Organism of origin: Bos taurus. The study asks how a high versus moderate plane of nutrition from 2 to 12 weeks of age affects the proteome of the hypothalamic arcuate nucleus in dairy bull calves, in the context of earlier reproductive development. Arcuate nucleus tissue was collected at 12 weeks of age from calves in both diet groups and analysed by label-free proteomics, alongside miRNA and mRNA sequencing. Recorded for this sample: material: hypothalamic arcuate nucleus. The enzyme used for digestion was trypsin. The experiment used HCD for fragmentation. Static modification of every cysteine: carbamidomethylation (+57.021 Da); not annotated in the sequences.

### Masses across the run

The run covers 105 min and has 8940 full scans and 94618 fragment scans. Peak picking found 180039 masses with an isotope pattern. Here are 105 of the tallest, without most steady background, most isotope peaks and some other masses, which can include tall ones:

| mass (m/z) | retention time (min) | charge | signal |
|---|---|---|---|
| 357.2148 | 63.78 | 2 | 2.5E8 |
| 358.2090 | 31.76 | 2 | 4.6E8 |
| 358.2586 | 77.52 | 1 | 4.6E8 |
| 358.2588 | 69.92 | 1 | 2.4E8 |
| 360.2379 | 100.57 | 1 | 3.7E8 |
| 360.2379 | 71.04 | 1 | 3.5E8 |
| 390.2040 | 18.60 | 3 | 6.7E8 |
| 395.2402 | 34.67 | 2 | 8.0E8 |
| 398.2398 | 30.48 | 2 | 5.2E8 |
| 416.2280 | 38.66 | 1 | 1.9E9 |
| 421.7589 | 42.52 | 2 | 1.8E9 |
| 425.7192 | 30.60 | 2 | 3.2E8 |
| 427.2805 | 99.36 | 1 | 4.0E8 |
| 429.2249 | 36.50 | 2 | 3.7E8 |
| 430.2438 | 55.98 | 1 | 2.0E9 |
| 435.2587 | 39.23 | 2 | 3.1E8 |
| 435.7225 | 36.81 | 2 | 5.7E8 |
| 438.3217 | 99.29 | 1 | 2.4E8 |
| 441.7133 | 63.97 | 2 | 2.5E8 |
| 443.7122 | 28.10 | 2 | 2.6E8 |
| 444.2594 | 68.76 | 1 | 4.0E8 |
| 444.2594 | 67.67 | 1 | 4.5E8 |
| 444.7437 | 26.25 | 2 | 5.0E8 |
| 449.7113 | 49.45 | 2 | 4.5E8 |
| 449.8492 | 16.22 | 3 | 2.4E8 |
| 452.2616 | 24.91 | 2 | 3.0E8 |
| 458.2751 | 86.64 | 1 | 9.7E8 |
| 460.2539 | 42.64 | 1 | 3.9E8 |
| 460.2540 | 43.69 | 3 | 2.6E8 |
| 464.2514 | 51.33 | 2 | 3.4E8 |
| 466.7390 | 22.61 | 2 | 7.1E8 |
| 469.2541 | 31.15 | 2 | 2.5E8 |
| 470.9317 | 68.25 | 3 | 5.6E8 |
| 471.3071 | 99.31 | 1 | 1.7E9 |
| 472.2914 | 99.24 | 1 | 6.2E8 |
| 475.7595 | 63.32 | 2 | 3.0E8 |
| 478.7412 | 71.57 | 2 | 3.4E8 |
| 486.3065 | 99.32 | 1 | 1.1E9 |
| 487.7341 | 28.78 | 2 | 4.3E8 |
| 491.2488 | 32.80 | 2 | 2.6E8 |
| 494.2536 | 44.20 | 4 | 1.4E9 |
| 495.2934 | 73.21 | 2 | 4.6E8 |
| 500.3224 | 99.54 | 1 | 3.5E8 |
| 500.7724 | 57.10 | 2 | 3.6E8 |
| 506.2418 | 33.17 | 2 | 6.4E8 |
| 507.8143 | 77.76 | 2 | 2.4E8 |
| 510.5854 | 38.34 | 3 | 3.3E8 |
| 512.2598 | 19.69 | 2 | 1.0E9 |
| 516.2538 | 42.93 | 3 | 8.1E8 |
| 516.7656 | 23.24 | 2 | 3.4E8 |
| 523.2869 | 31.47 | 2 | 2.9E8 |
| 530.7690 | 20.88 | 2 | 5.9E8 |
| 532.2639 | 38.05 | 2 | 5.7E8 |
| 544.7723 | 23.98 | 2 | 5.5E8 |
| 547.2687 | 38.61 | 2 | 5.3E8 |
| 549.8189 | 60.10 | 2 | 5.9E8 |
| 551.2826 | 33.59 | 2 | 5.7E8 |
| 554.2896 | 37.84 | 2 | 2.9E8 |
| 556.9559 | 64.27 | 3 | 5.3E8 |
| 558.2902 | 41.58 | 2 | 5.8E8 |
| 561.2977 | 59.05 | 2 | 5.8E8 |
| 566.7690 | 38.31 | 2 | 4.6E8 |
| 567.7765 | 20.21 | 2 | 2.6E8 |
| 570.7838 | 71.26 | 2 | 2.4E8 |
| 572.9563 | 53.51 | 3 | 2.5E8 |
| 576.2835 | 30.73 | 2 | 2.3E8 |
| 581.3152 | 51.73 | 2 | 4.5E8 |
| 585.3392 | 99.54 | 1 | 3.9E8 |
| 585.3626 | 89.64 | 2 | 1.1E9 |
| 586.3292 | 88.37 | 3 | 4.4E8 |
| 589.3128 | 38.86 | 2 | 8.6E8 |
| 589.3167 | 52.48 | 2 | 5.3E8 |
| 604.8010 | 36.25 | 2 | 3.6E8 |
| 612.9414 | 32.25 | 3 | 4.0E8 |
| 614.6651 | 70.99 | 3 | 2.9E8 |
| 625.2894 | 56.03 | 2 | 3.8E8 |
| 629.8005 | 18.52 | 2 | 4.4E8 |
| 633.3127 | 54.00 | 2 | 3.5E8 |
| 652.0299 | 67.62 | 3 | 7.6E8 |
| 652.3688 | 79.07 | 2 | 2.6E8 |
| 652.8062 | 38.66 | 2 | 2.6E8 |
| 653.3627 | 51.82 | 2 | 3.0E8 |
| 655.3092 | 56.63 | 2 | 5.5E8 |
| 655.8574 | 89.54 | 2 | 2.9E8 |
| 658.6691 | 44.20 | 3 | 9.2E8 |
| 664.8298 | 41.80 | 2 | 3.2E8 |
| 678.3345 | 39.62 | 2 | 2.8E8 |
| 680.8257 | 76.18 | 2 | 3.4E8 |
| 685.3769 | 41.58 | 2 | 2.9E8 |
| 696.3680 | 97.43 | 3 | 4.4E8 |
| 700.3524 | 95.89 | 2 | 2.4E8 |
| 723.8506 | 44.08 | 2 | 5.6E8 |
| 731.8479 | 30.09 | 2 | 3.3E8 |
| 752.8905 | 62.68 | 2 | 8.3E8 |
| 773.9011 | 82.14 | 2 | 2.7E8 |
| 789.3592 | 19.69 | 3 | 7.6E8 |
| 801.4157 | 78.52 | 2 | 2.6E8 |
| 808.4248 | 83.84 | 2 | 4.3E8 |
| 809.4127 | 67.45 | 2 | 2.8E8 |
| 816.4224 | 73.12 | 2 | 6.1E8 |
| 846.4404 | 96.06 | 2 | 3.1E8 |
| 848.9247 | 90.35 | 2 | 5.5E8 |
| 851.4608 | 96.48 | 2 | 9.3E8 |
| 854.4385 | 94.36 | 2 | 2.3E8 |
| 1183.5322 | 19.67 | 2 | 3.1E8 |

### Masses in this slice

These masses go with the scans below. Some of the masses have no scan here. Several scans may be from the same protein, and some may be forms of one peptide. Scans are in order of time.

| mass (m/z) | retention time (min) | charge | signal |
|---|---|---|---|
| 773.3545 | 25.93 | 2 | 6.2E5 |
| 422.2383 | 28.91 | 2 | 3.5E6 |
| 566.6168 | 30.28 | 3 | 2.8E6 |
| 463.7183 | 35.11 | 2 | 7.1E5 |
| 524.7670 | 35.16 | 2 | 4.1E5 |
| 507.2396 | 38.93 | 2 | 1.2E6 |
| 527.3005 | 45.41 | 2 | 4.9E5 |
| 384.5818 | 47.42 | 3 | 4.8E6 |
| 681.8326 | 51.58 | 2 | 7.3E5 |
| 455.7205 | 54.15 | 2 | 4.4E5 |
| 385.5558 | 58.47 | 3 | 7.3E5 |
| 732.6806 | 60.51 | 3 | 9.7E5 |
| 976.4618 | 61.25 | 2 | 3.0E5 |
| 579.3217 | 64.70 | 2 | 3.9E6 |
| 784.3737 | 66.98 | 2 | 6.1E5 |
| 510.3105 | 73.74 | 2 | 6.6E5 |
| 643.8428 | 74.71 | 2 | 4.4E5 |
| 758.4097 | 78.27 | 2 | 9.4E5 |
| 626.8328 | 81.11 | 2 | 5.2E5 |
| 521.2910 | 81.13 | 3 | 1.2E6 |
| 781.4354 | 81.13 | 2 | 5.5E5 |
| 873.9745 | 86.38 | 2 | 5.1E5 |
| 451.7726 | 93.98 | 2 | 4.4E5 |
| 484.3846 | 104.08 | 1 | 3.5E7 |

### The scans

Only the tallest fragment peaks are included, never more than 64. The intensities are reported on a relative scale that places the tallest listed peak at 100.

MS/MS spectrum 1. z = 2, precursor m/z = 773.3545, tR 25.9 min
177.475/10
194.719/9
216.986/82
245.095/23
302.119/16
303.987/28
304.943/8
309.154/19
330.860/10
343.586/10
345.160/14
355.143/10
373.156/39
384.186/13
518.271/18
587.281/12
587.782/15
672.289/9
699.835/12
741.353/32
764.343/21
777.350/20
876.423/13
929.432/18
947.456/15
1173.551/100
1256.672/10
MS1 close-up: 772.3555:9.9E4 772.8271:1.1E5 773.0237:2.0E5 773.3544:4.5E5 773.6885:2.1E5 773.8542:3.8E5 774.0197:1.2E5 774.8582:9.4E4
Fragment assignments:
518.27 → y6
777.35 → y9 +SGD
876.42 → y10 +V
947.46 → y11 +A
1173.55 → y13 +PE
587.28 → y13 2+
699.84 → y16 2+ +PGA
245.10 → b2 +M[Oxidation]P
302.12 → b3 +G
373.16 → b4 +A
309.15 → b4-CH4SO
355.14 → b4-H2O
345.16 → a4
741.35 → prec-CH4SO 2+
764.34 → prec-H2O 2+
587.78 → y13 2+ M+1
Leading candidate: M[Oxidation]PGAPEAVSGDGAGASR
Posterior probability: 0.99
Source protein: Rho-associated protein kinase 2 (ROCK2, Q28021)

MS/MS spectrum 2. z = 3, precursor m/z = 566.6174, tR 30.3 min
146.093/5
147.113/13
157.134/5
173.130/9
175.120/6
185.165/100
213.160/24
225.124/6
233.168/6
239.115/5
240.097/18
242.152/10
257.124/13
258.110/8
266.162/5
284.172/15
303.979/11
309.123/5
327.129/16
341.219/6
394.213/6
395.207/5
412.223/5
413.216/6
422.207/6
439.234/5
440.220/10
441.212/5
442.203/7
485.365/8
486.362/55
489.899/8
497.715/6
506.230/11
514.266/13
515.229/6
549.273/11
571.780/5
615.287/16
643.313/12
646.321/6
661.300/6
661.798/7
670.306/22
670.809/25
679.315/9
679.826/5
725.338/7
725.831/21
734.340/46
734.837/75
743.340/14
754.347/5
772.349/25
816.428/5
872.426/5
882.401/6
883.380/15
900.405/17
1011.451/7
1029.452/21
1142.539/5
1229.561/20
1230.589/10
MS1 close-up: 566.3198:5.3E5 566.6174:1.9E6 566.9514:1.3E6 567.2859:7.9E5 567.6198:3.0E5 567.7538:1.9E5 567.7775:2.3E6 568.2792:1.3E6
Fragment assignments:
147.11 → y1 +K
284.17 → y2 +H
413.22 → y3 +E
514.27 → y4 +T
643.31 → y5 +E
772.35 → y6 +E
900.41 → y7 +Q
1029.45 → y8 +E
515.23 → y8 2+
1142.54 → y9 +L
1229.56 → y10 +S
615.29 → y10 2+
679.32 → y11 2+ +Q
743.34 → y12 2+ +Q
213.16 → b2 +VI
341.22 → b3 +Q
266.16 → y2-H2O
395.21 → y3-H2O
754.35 → y6-H2O
882.40 → y7-H2O
883.38 → y7-NH3
1011.45 → y8-H2O
506.23 → y8-H2O 2+
670.31 → y11-H2O 2+
670.81 → y11-NH3 2+
734.34 → y12-H2O 2+
734.84 → y12-NH3 2+
185.17 → a2
240.10 → internal EQ-H2O
242.15 → internal IQ
257.12 → internal QQ
258.11 → internal EQ
Leading candidate: VIQQSLEQEETEHK
Posterior probability: 0.99
Source protein: Rho-associated protein kinase 2 (ROCK2, Q28021)

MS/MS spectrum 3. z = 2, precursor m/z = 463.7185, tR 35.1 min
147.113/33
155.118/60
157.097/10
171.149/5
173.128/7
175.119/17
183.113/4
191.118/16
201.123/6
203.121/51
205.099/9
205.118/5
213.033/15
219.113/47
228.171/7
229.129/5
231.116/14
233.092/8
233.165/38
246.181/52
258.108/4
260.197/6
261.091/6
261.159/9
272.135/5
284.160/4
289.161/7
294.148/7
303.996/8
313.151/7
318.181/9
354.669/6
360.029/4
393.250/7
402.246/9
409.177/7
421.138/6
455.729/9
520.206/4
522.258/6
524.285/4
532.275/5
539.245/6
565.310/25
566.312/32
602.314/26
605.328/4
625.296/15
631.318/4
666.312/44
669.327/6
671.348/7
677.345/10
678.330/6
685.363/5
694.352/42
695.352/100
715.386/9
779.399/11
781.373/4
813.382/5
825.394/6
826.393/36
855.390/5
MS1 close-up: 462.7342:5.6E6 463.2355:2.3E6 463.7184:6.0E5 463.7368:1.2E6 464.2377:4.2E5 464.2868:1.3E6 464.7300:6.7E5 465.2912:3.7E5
Fragment assignments:
147.11 → y1 +K
294.15 → y2 +M[Oxidation]
409.18 → y3 +D
522.26 → y4 +L
669.33 → y5 +F
855.39 → y7 +GE
258.11 → b3 +AGE
605.33 → y5-CH4SO
Leading candidate: AGEFLDM[Oxidation]K
Posterior probability: 0.90
Source protein: Endosome-lysosome associated apoptosis and autophagy regulator 1 (ELAPOR1, A0AAA9SZ40)

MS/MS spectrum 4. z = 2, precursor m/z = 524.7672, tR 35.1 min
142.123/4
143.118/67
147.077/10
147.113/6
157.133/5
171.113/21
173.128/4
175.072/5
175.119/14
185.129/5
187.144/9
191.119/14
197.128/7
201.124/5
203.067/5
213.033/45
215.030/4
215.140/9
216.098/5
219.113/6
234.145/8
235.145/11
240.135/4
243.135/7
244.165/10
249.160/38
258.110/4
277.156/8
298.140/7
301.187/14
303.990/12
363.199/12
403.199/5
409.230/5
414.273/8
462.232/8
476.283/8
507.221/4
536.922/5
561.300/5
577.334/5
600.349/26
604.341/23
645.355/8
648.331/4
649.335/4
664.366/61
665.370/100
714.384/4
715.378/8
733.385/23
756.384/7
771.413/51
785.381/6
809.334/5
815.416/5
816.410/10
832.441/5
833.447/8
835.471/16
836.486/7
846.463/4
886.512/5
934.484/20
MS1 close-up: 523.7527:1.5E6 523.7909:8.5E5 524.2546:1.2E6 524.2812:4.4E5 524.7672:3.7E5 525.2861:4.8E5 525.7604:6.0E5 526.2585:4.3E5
Fragment assignments:
175.12 → y1 +R
363.20 → y3 +ST
476.28 → y4 +I
604.34 → y5 +Q
733.39 → y6 +E
846.46 → y7 +L
203.07 → b2 +DS
715.38 → y6-H2O
298.14 → b3-H2O
175.07 → a2
Leading candidate: DSLEQISTR
Posterior probability: 0.90
Source protein: Fraser extracellular matrix complex subunit 1 (FRAS1, F1N740)

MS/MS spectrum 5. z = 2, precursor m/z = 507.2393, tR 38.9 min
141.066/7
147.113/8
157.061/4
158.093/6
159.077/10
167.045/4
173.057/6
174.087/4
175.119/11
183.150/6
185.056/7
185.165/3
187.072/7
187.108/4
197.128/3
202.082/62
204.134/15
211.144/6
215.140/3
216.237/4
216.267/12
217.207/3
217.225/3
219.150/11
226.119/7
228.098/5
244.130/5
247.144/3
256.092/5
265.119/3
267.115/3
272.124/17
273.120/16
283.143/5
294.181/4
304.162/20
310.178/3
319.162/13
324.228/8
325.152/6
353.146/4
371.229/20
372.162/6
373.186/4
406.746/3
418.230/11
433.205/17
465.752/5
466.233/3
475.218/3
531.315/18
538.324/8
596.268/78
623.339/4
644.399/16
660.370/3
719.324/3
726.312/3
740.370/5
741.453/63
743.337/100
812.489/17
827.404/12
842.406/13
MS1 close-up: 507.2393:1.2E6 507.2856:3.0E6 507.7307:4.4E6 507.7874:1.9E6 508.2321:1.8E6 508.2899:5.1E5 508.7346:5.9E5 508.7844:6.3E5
Fragment assignments:
147.11 → y1 +K
294.18 → y2 +F
740.37 → y7
827.40 → y8 +S
187.07 → b2 +GE
256.09 → b3-H2O
159.08 → a2
Leading candidate: GESGGNFAFK
Posterior probability: 0.90
Source protein: Fraser extracellular matrix complex subunit 1 (FRAS1, F1N740)
Apparently also in the isolation window: SNAPILVDGK (2+), giving b2 202.08, y2 204.13, b3 273.12, y3 319.16, y4 418.23, y5 531.32, y6 644.40, y7 741.45, y8 812.49

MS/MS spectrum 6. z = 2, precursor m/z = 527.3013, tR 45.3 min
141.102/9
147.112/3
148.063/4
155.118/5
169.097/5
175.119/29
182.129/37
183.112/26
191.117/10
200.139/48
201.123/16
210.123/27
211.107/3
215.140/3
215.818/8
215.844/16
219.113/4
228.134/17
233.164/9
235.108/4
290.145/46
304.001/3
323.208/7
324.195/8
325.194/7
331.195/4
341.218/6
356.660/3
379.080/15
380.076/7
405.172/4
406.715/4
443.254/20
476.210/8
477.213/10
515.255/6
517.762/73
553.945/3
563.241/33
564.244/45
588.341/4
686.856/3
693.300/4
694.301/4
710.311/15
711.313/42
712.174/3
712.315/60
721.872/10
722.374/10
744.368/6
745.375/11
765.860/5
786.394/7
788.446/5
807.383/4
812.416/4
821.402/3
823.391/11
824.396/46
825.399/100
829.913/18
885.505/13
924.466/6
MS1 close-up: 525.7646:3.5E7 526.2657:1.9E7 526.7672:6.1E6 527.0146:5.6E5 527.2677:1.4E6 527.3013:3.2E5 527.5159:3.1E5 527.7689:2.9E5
Fragment assignments: none
Leading candidate: unassigned

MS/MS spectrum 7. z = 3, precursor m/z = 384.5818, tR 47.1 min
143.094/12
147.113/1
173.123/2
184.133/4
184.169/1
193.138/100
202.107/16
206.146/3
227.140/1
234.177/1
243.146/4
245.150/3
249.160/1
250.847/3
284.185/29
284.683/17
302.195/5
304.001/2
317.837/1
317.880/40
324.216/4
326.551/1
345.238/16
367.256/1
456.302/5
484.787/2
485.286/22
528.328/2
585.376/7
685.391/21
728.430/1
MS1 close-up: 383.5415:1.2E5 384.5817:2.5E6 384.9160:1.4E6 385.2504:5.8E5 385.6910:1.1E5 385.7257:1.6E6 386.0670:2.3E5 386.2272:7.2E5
Fragment assignments: none
Leading candidate: unknown

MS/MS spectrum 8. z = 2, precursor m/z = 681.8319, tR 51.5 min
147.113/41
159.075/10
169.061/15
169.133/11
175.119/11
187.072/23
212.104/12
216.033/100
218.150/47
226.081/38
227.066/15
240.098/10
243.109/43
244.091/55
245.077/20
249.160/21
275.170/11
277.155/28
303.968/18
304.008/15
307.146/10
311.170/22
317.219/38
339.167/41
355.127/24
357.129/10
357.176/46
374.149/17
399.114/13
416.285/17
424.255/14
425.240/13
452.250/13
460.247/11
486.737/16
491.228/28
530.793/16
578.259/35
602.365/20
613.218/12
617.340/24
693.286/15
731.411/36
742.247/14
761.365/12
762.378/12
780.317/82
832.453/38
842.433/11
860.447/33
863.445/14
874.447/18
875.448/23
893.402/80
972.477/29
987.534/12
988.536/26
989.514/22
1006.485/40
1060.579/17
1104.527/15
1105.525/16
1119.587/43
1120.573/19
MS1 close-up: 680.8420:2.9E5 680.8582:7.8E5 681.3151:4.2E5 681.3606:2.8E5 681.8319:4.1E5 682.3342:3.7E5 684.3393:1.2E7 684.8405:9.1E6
Fragment assignments:
147.11 → y1 +K
307.15 → y2 +C
491.23 → y4 +PS
578.26 → y5 +S
693.29 → y6 +D
780.32 → y7 +S
893.40 → y8 +L
1006.49 → y9 +L
244.09 → b2 +EN
357.18 → b3 +L
226.08 → b2-H2O
227.07 → b2-NH3
339.17 → b3-H2O
452.25 → b4-H2O
Leading candidate: ENLLLSDSPSCK
Posterior probability: 0.99
Source protein: Rho-associated protein kinase 2 (ROCK2, Q28021)
Apparently also in the isolation window: EGADEEEWVVAK (2+), giving b2 187.07, y2 218.15, y3 317.22, y4 416.29, y5 602.37, y6 731.41, y7 860.45

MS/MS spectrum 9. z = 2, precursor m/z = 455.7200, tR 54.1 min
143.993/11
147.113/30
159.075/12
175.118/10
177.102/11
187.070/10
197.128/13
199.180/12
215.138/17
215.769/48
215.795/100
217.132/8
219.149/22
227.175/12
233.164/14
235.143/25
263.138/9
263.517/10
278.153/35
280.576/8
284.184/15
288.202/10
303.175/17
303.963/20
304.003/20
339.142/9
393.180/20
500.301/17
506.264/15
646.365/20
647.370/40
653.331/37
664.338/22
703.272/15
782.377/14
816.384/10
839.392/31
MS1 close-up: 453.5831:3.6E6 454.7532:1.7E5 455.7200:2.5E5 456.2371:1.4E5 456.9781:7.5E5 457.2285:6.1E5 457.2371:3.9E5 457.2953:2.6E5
Compared with scan 3, this peptide measures about 16.00 Da lighter. The peaks in common include that scan's y1. Moved by the same mass: scan 3's y2 to 278.15, y3 to 393.18, y4 to 506.26, y5 to 653.33, y7 to 839.39.
Fragment assignments:
147.11 → y1 +K
278.15 → y2 +M
393.18 → y3 +D
506.26 → y4 +L
653.33 → y5 +F
782.38 → y6 +E
839.39 → y7 +G
Leading candidate: AGEFLDMK
Posterior probability: 0.99
Source protein: Endosome-lysosome associated apoptosis and autophagy regulator 1 (ELAPOR1, A0AAA9SZ40)

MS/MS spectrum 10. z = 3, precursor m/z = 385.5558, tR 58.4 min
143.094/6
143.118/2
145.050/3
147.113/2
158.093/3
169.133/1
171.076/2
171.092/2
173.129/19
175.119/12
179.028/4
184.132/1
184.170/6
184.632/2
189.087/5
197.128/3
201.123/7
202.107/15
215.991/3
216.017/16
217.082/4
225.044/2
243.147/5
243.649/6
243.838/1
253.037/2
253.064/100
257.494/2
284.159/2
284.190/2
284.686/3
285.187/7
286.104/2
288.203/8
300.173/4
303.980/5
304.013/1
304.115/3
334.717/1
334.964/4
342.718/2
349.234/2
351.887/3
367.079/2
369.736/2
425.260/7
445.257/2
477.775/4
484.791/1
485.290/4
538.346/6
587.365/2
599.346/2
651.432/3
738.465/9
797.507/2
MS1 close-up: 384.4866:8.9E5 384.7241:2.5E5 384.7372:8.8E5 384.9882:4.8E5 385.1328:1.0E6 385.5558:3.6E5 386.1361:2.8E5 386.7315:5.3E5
Fragment assignments:
175.12 → y1 +R
288.20 → y2 +L
425.26 → y3 +H
538.35 → y4 +L
651.43 → y5 +L
738.47 → y6 +S
369.74 → y6 2+
477.78 → y8 2+ +SE
201.12 → b2 +TV
158.09 → y1-NH3
173.13 → a2
286.10 → internal SES-H2O
304.12 → internal SES
Leading candidate: TVSESLLHLR
Posterior probability: 0.99
Source protein: 1-acyl-sn-glycerol-3-phosphate acyltransferase delta (AGPAT4, Q5E9R2)

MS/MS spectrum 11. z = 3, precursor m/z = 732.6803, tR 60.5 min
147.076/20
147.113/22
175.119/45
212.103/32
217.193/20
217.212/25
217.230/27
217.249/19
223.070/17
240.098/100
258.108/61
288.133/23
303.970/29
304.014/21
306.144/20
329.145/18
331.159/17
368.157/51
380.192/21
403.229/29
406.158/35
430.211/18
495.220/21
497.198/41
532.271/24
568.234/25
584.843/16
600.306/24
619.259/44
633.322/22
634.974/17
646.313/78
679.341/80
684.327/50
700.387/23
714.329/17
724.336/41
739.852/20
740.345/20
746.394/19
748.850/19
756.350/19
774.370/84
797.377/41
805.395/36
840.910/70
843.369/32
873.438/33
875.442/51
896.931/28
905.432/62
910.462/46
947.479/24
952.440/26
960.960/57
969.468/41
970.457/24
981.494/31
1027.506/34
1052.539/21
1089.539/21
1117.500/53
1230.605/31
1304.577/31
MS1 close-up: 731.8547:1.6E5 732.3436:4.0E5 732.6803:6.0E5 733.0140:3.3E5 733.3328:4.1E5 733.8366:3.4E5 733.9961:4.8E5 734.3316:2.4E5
Fragment assignments: none
Leading candidate: no peptide assigned

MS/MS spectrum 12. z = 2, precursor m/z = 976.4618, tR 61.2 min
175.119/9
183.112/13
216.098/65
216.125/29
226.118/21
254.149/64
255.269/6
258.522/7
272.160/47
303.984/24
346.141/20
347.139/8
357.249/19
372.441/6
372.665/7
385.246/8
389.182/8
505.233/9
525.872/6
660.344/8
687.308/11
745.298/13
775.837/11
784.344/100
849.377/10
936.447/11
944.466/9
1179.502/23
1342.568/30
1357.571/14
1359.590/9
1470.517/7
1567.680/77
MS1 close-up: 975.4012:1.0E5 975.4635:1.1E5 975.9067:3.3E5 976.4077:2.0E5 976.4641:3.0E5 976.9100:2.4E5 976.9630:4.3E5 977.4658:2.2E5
Fragment assignments:
175.12 → y1 +R
505.23 → y5
849.38 → y8 +ENT
1179.50 → y11 +GCI
1342.57 → y12 +Y
1567.68 → y14 +PQ
784.34 → y14 2+
272.16 → b3 +LSA
385.25 → b4 +L
775.84 → y14-NH3 2+
183.11 → b2-H2O
254.15 → b3-H2O
357.25 → a4
216.10 → internal NT
226.12 → internal PQ
389.18 → internal PQY
Leading candidate: LSALPQYGCIENTGTGDR
Posterior probability: 0.90
Source protein: Fraser extracellular matrix complex subunit 1 (FRAS1, F1N740)

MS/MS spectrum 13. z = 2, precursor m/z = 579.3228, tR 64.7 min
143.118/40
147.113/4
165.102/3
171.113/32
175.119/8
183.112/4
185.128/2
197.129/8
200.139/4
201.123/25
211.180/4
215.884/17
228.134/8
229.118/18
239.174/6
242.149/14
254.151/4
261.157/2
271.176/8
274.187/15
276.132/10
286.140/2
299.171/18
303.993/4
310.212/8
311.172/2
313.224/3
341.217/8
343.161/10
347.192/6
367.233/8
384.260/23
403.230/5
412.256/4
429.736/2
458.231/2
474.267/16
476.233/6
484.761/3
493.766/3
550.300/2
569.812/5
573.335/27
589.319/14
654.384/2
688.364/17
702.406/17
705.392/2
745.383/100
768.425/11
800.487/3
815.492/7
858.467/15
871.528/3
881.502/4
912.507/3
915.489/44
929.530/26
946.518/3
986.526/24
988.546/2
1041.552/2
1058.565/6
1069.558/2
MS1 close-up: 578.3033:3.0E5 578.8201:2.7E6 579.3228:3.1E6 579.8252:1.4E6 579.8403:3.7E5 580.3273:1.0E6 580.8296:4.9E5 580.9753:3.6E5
Fragment assignments:
147.11 → y1 +K
347.19 → y3 +AE
476.23 → y4 +E
589.32 → y5 +L
702.41 → y6 +L
815.49 → y7 +L
929.53 → y8 +N
1058.57 → y9 +E
229.12 → b2 +VE
343.16 → b3 +N
912.51 → y8-NH3
1041.55 → y9-NH3
201.12 → a2
341.22 → internal NLL
Leading candidate: VENLLLEAEK
Posterior probability: 0.99
Source protein: Rho-associated protein kinase 2 (ROCK2, Q28021)
Apparently also in the isolation window: GLAGLGDVAEVR (2+), giving b2 171.11, y1 175.12, b3 242.15, y2 274.19, b4 299.17, y3 403.23, b5 412.26, y4 474.27, y5 573.34, y6 688.36, y7 745.38, y8 858.47, y9 915.49, y10 986.53

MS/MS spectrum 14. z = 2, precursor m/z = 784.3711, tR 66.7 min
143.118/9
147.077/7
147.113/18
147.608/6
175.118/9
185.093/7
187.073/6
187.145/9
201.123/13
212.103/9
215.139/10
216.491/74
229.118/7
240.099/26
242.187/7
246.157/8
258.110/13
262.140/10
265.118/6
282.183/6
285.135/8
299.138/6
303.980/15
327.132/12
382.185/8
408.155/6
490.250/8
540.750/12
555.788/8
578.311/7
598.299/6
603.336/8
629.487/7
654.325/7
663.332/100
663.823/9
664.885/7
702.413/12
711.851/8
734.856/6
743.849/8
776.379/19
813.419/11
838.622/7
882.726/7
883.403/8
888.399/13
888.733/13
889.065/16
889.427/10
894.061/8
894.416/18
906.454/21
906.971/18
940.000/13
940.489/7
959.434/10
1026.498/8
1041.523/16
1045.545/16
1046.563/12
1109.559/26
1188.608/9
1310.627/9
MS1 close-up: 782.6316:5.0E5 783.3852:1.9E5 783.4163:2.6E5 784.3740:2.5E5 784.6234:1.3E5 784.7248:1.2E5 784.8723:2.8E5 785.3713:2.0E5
Fragment assignments:
147.11 → y1 +K
262.14 → y2 +D
490.25 → y4 +DI
603.34 → y5 +L
702.41 → y6 +V
1109.56 → y9 +PYM[Oxidation]
1310.63 → y11 +SN
258.11 → b2 +EQ
240.10 → b2-H2O
327.13 → b3-H2O
Leading candidate: EQSNPYM[Oxidation]VLDIDK
Posterior probability: 0.99
Source protein: Rho-associated protein kinase 2 (ROCK2, Q28021)

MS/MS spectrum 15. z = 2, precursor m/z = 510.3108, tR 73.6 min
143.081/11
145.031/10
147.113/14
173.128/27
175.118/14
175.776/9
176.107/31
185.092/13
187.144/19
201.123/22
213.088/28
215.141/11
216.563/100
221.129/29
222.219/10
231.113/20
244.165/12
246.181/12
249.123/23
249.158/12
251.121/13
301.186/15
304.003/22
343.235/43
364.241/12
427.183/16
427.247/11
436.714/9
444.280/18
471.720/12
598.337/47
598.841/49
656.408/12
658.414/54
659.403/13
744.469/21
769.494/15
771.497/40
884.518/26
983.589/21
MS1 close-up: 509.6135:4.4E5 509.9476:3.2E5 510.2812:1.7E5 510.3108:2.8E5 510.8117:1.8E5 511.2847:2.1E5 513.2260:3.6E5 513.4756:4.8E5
Fragment assignments:
147.11 → y1 +K
246.18 → y2 +V
343.24 → y3 +P
444.28 → y4 +T
658.41 → y6 +TI
771.50 → y7 +I
249.12 → b2 +FT
231.11 → b2-H2O
221.13 → a2
Leading candidate: FTITITPVK
Posterior probability: 0.99
Source protein: Fraser extracellular matrix complex subunit 1 (FRAS1, F1N740)

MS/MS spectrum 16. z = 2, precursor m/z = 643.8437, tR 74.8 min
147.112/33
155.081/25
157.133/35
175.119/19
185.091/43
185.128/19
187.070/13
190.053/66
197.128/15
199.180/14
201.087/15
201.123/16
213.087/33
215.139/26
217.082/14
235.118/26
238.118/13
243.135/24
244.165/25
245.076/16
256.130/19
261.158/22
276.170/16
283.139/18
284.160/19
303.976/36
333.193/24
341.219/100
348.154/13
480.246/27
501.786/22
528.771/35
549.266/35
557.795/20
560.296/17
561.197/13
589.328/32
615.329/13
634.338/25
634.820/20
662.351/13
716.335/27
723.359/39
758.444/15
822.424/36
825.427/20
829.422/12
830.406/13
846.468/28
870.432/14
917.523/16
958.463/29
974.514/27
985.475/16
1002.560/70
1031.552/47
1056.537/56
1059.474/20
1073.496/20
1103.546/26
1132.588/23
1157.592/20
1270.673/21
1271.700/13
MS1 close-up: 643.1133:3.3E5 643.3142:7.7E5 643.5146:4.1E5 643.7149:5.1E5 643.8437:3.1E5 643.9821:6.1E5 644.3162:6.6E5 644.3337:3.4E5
Fragment assignments:
147.11 → y1 +K
333.19 → y2 +W
549.27 → y4 +SE
662.35 → y5 +L
846.47 → y7 +AL
1031.55 → y10 +GGA
1132.59 → y11 +T
615.33 → y12 2+ +P
155.08 → b2 +GP
256.13 → b3 +T
557.80 → y11-H2O 2+
238.12 → b3-H2O
Leading candidate: GPTGGAALLSEWK
Posterior probability: 0.99
Source protein: Sphingomyelin phosphodiesterase 3 (SMPD3, A0A3Q1MZY8)

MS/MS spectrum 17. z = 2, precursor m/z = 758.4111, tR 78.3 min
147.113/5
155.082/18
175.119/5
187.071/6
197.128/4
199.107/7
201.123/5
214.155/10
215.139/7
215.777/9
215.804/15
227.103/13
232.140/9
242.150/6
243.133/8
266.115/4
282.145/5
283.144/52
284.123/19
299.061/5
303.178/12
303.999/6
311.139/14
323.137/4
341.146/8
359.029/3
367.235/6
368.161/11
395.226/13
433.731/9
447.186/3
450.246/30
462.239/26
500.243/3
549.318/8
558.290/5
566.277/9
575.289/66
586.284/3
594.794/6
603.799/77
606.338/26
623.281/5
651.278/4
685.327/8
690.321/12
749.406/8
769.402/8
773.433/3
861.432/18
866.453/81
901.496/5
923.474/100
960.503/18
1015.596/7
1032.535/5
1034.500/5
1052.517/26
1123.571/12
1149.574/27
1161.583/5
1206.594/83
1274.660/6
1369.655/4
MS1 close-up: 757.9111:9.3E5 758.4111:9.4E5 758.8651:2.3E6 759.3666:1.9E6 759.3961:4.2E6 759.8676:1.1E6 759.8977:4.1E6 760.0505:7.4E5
Fragment assignments:
147.11 → y1 +K
462.24 → y4 +PMS
1032.54 → y9
1161.58 → y10 +E
1274.66 → y11 +L
242.15 → b2 +QI
558.29 → y5-NH3
923.47 → b8-H2O
214.16 → a2
749.41 → prec-H2O 2+
Leading candidate: QILESELQIPMSK
Posterior probability: 0.90
Source protein: FAS-associated factor 1 (FAF1, Q29RM7)
Apparently also in the isolation window: FYGPEGPYGVFAGR (2+), giving y1 175.12, y2 232.14, y3 303.18, b2 311.14, b3 368.16, y4 450.25, y5 549.32, y6 606.34, b6 651.28, y7 769.40, y8 866.45, y10 1052.52, y11 1149.57, y12 1206.59, y13 1369.66

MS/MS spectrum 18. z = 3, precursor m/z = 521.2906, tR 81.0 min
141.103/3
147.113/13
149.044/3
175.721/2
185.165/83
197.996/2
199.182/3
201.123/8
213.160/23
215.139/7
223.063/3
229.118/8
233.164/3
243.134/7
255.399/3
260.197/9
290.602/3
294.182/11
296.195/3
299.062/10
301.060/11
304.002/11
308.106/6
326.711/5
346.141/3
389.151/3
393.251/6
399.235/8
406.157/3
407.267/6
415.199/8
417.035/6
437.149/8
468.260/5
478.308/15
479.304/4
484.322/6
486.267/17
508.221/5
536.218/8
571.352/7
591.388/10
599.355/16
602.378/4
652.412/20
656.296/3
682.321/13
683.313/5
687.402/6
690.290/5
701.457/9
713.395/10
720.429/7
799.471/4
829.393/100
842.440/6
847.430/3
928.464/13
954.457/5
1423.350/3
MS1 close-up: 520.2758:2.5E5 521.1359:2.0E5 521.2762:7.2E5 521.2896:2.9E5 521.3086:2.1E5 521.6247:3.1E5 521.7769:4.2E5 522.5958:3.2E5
Fragment assignments:
147.11 → y1 +K
260.20 → y2 +L
407.27 → y3 +F
478.31 → y4 +A
591.39 → y5 +I
296.20 → y5 2+
720.43 → y6 +E
399.24 → b3 +RIE
486.27 → b4 +S
599.36 → b5 +L
713.40 → b6 +N
842.44 → b7 +E
468.26 → b4-H2O
954.46 → b8-NH3
Leading candidate: RIESLNEEIAFLK
Posterior probability: 0.99
Source protein: Desmin (DES, O62654)
Apparently also in the isolation window: LVFCEVFK (2+), giving b2 213.16, y2 294.18, y3 393.25, y5 682.32, y6 829.39, y7 928.46

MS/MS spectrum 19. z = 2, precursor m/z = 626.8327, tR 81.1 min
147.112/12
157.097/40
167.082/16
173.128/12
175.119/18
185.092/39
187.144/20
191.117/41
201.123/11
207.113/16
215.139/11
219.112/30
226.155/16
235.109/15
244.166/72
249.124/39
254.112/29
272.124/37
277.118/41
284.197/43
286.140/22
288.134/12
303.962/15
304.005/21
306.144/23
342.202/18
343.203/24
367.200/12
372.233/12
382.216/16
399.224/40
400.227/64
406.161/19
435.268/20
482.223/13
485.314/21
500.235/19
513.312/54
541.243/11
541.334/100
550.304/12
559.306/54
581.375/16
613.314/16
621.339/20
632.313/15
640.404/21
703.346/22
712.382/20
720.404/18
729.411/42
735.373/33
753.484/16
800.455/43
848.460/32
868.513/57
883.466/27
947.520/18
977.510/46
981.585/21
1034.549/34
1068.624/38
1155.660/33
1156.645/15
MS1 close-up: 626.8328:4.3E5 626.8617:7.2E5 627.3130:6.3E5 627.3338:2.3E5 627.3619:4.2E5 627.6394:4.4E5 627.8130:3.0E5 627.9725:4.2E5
Fragment assignments:
147.11 → y1 +K
559.31 → y5
729.41 → y7 +GL
800.46 → y8 +A
947.52 → y9 +F
1034.55 → y10 +S
219.11 → b2 +AF
306.14 → b3 +S
712.38 → y7-NH3
288.13 → b3-H2O
191.12 → a2
Leading candidate: AFSFAGLPESVK
Posterior probability: 0.99
Source protein: Fraser extracellular matrix complex subunit 1 (FRAS1, F1N740)
Apparently also in the isolation window: FEELNADLFR (2+), giving y1 175.12, b2 277.12, b3 406.16, y3 435.27, y6 735.37, y7 848.46

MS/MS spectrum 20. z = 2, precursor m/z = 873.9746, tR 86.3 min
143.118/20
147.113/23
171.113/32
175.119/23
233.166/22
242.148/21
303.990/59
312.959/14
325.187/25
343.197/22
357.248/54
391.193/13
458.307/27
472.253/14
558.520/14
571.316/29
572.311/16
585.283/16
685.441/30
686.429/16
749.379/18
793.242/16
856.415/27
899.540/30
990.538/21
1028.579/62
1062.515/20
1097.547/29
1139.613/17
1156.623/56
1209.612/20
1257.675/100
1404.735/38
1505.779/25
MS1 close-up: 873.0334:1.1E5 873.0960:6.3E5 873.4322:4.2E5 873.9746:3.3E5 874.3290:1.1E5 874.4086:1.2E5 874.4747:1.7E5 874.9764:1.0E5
Fragment assignments:
175.12 → y1 +R
458.31 → y4 +GLI
685.44 → y6 +NL
899.54 → y8 +DV
1028.58 → y9 +E
1156.62 → y10 +Q
1257.68 → y11 +T
1404.74 → y12 +F
1505.78 → y13 +T
171.11 → b2 +AV
242.15 → b3 +A
343.20 → b4 +T
1062.52 → b10
1139.61 → y10-NH3
325.19 → b4-H2O
472.25 → b5-H2O
143.12 → a2
Leading candidate: AVATFTQEDVNLGLIR
Posterior probability: 0.99
Source protein: Fraser extracellular matrix complex subunit 1 (FRAS1, F1N740)

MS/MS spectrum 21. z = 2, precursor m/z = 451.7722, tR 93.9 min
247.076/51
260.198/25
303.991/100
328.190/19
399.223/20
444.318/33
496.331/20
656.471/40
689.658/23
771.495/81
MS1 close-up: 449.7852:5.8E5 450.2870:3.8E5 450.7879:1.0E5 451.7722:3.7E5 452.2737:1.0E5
Fragment assignments:
260.20 → y2 +LK
444.32 → y4 +AL
656.47 → y6 +LV
771.50 → y7 +D
247.08 → b2 +MD
399.22 → internal DLVA
Leading candidate: MDLVALLK
Posterior probability: 0.99
Source protein: 1-acyl-sn-glycerol-3-phosphate acyltransferase delta (AGPAT4, Q5E9R2)

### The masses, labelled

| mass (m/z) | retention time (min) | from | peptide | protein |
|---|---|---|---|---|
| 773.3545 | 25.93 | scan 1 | M[Oxidation]PGAPEAVSGDGAGASR | ROCK2 |
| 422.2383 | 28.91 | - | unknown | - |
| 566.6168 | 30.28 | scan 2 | VIQQSLEQEETEHK | ROCK2 |
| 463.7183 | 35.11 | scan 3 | AGEFLDM[Oxidation]K | ELAPOR1 |
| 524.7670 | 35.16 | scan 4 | DSLEQISTR | FRAS1 |
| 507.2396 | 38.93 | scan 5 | GESGGNFAFK | FRAS1 |
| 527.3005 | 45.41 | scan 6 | unknown | - |
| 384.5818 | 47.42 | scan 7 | unknown | - |
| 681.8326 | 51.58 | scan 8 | ENLLLSDSPSCK | ROCK2 |
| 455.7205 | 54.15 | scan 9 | AGEFLDMK | ELAPOR1 |
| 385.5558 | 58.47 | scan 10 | TVSESLLHLR | AGPAT4 |
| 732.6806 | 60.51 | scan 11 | unknown | - |
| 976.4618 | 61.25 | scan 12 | LSALPQYGCIENTGTGDR | FRAS1 |
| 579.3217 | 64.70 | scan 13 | VENLLLEAEK | ROCK2 |
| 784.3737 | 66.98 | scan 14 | EQSNPYM[Oxidation]VLDIDK | ROCK2 |
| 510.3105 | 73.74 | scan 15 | FTITITPVK | FRAS1 |
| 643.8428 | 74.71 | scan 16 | GPTGGAALLSEWK | SMPD3 |
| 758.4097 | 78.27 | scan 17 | QILESELQIPMSK | FAF1 |
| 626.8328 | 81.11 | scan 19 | AFSFAGLPESVK | FRAS1 |
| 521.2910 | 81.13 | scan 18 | RIESLNEEIAFLK | DES |
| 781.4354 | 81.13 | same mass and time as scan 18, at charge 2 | RIESLNEEIAFLK | DES |
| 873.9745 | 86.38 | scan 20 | AVATFTQEDVNLGLIR | FRAS1 |
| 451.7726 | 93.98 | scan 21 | MDLVALLK | AGPAT4 |
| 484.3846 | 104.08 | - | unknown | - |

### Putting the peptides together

- Scans 1, 2, 8, 13 and 14: 5 peptides of Rho-associated protein kinase 2 (ROCK2, Q28021). These scans cover residues 10-26, 418-429, 696-709, 750-759 and 1192-1204 of its 1388 residues.
- Scans 4, 5, 12, 15, 19 and 20: 6 peptides of Fraser extracellular matrix complex subunit 1 (FRAS1, F1N740). These scans cover residues 1553-1564, 1820-1828, 1872-1889, 2131-2139, 2162-2171 and 2499-2514 of its 4010 residues.
- Scans 10 and 21: 2 peptides of 1-acyl-sn-glycerol-3-phosphate acyltransferase delta (AGPAT4, Q5E9R2). These scans cover residues 1-8 and 154-163 of its 378 residues.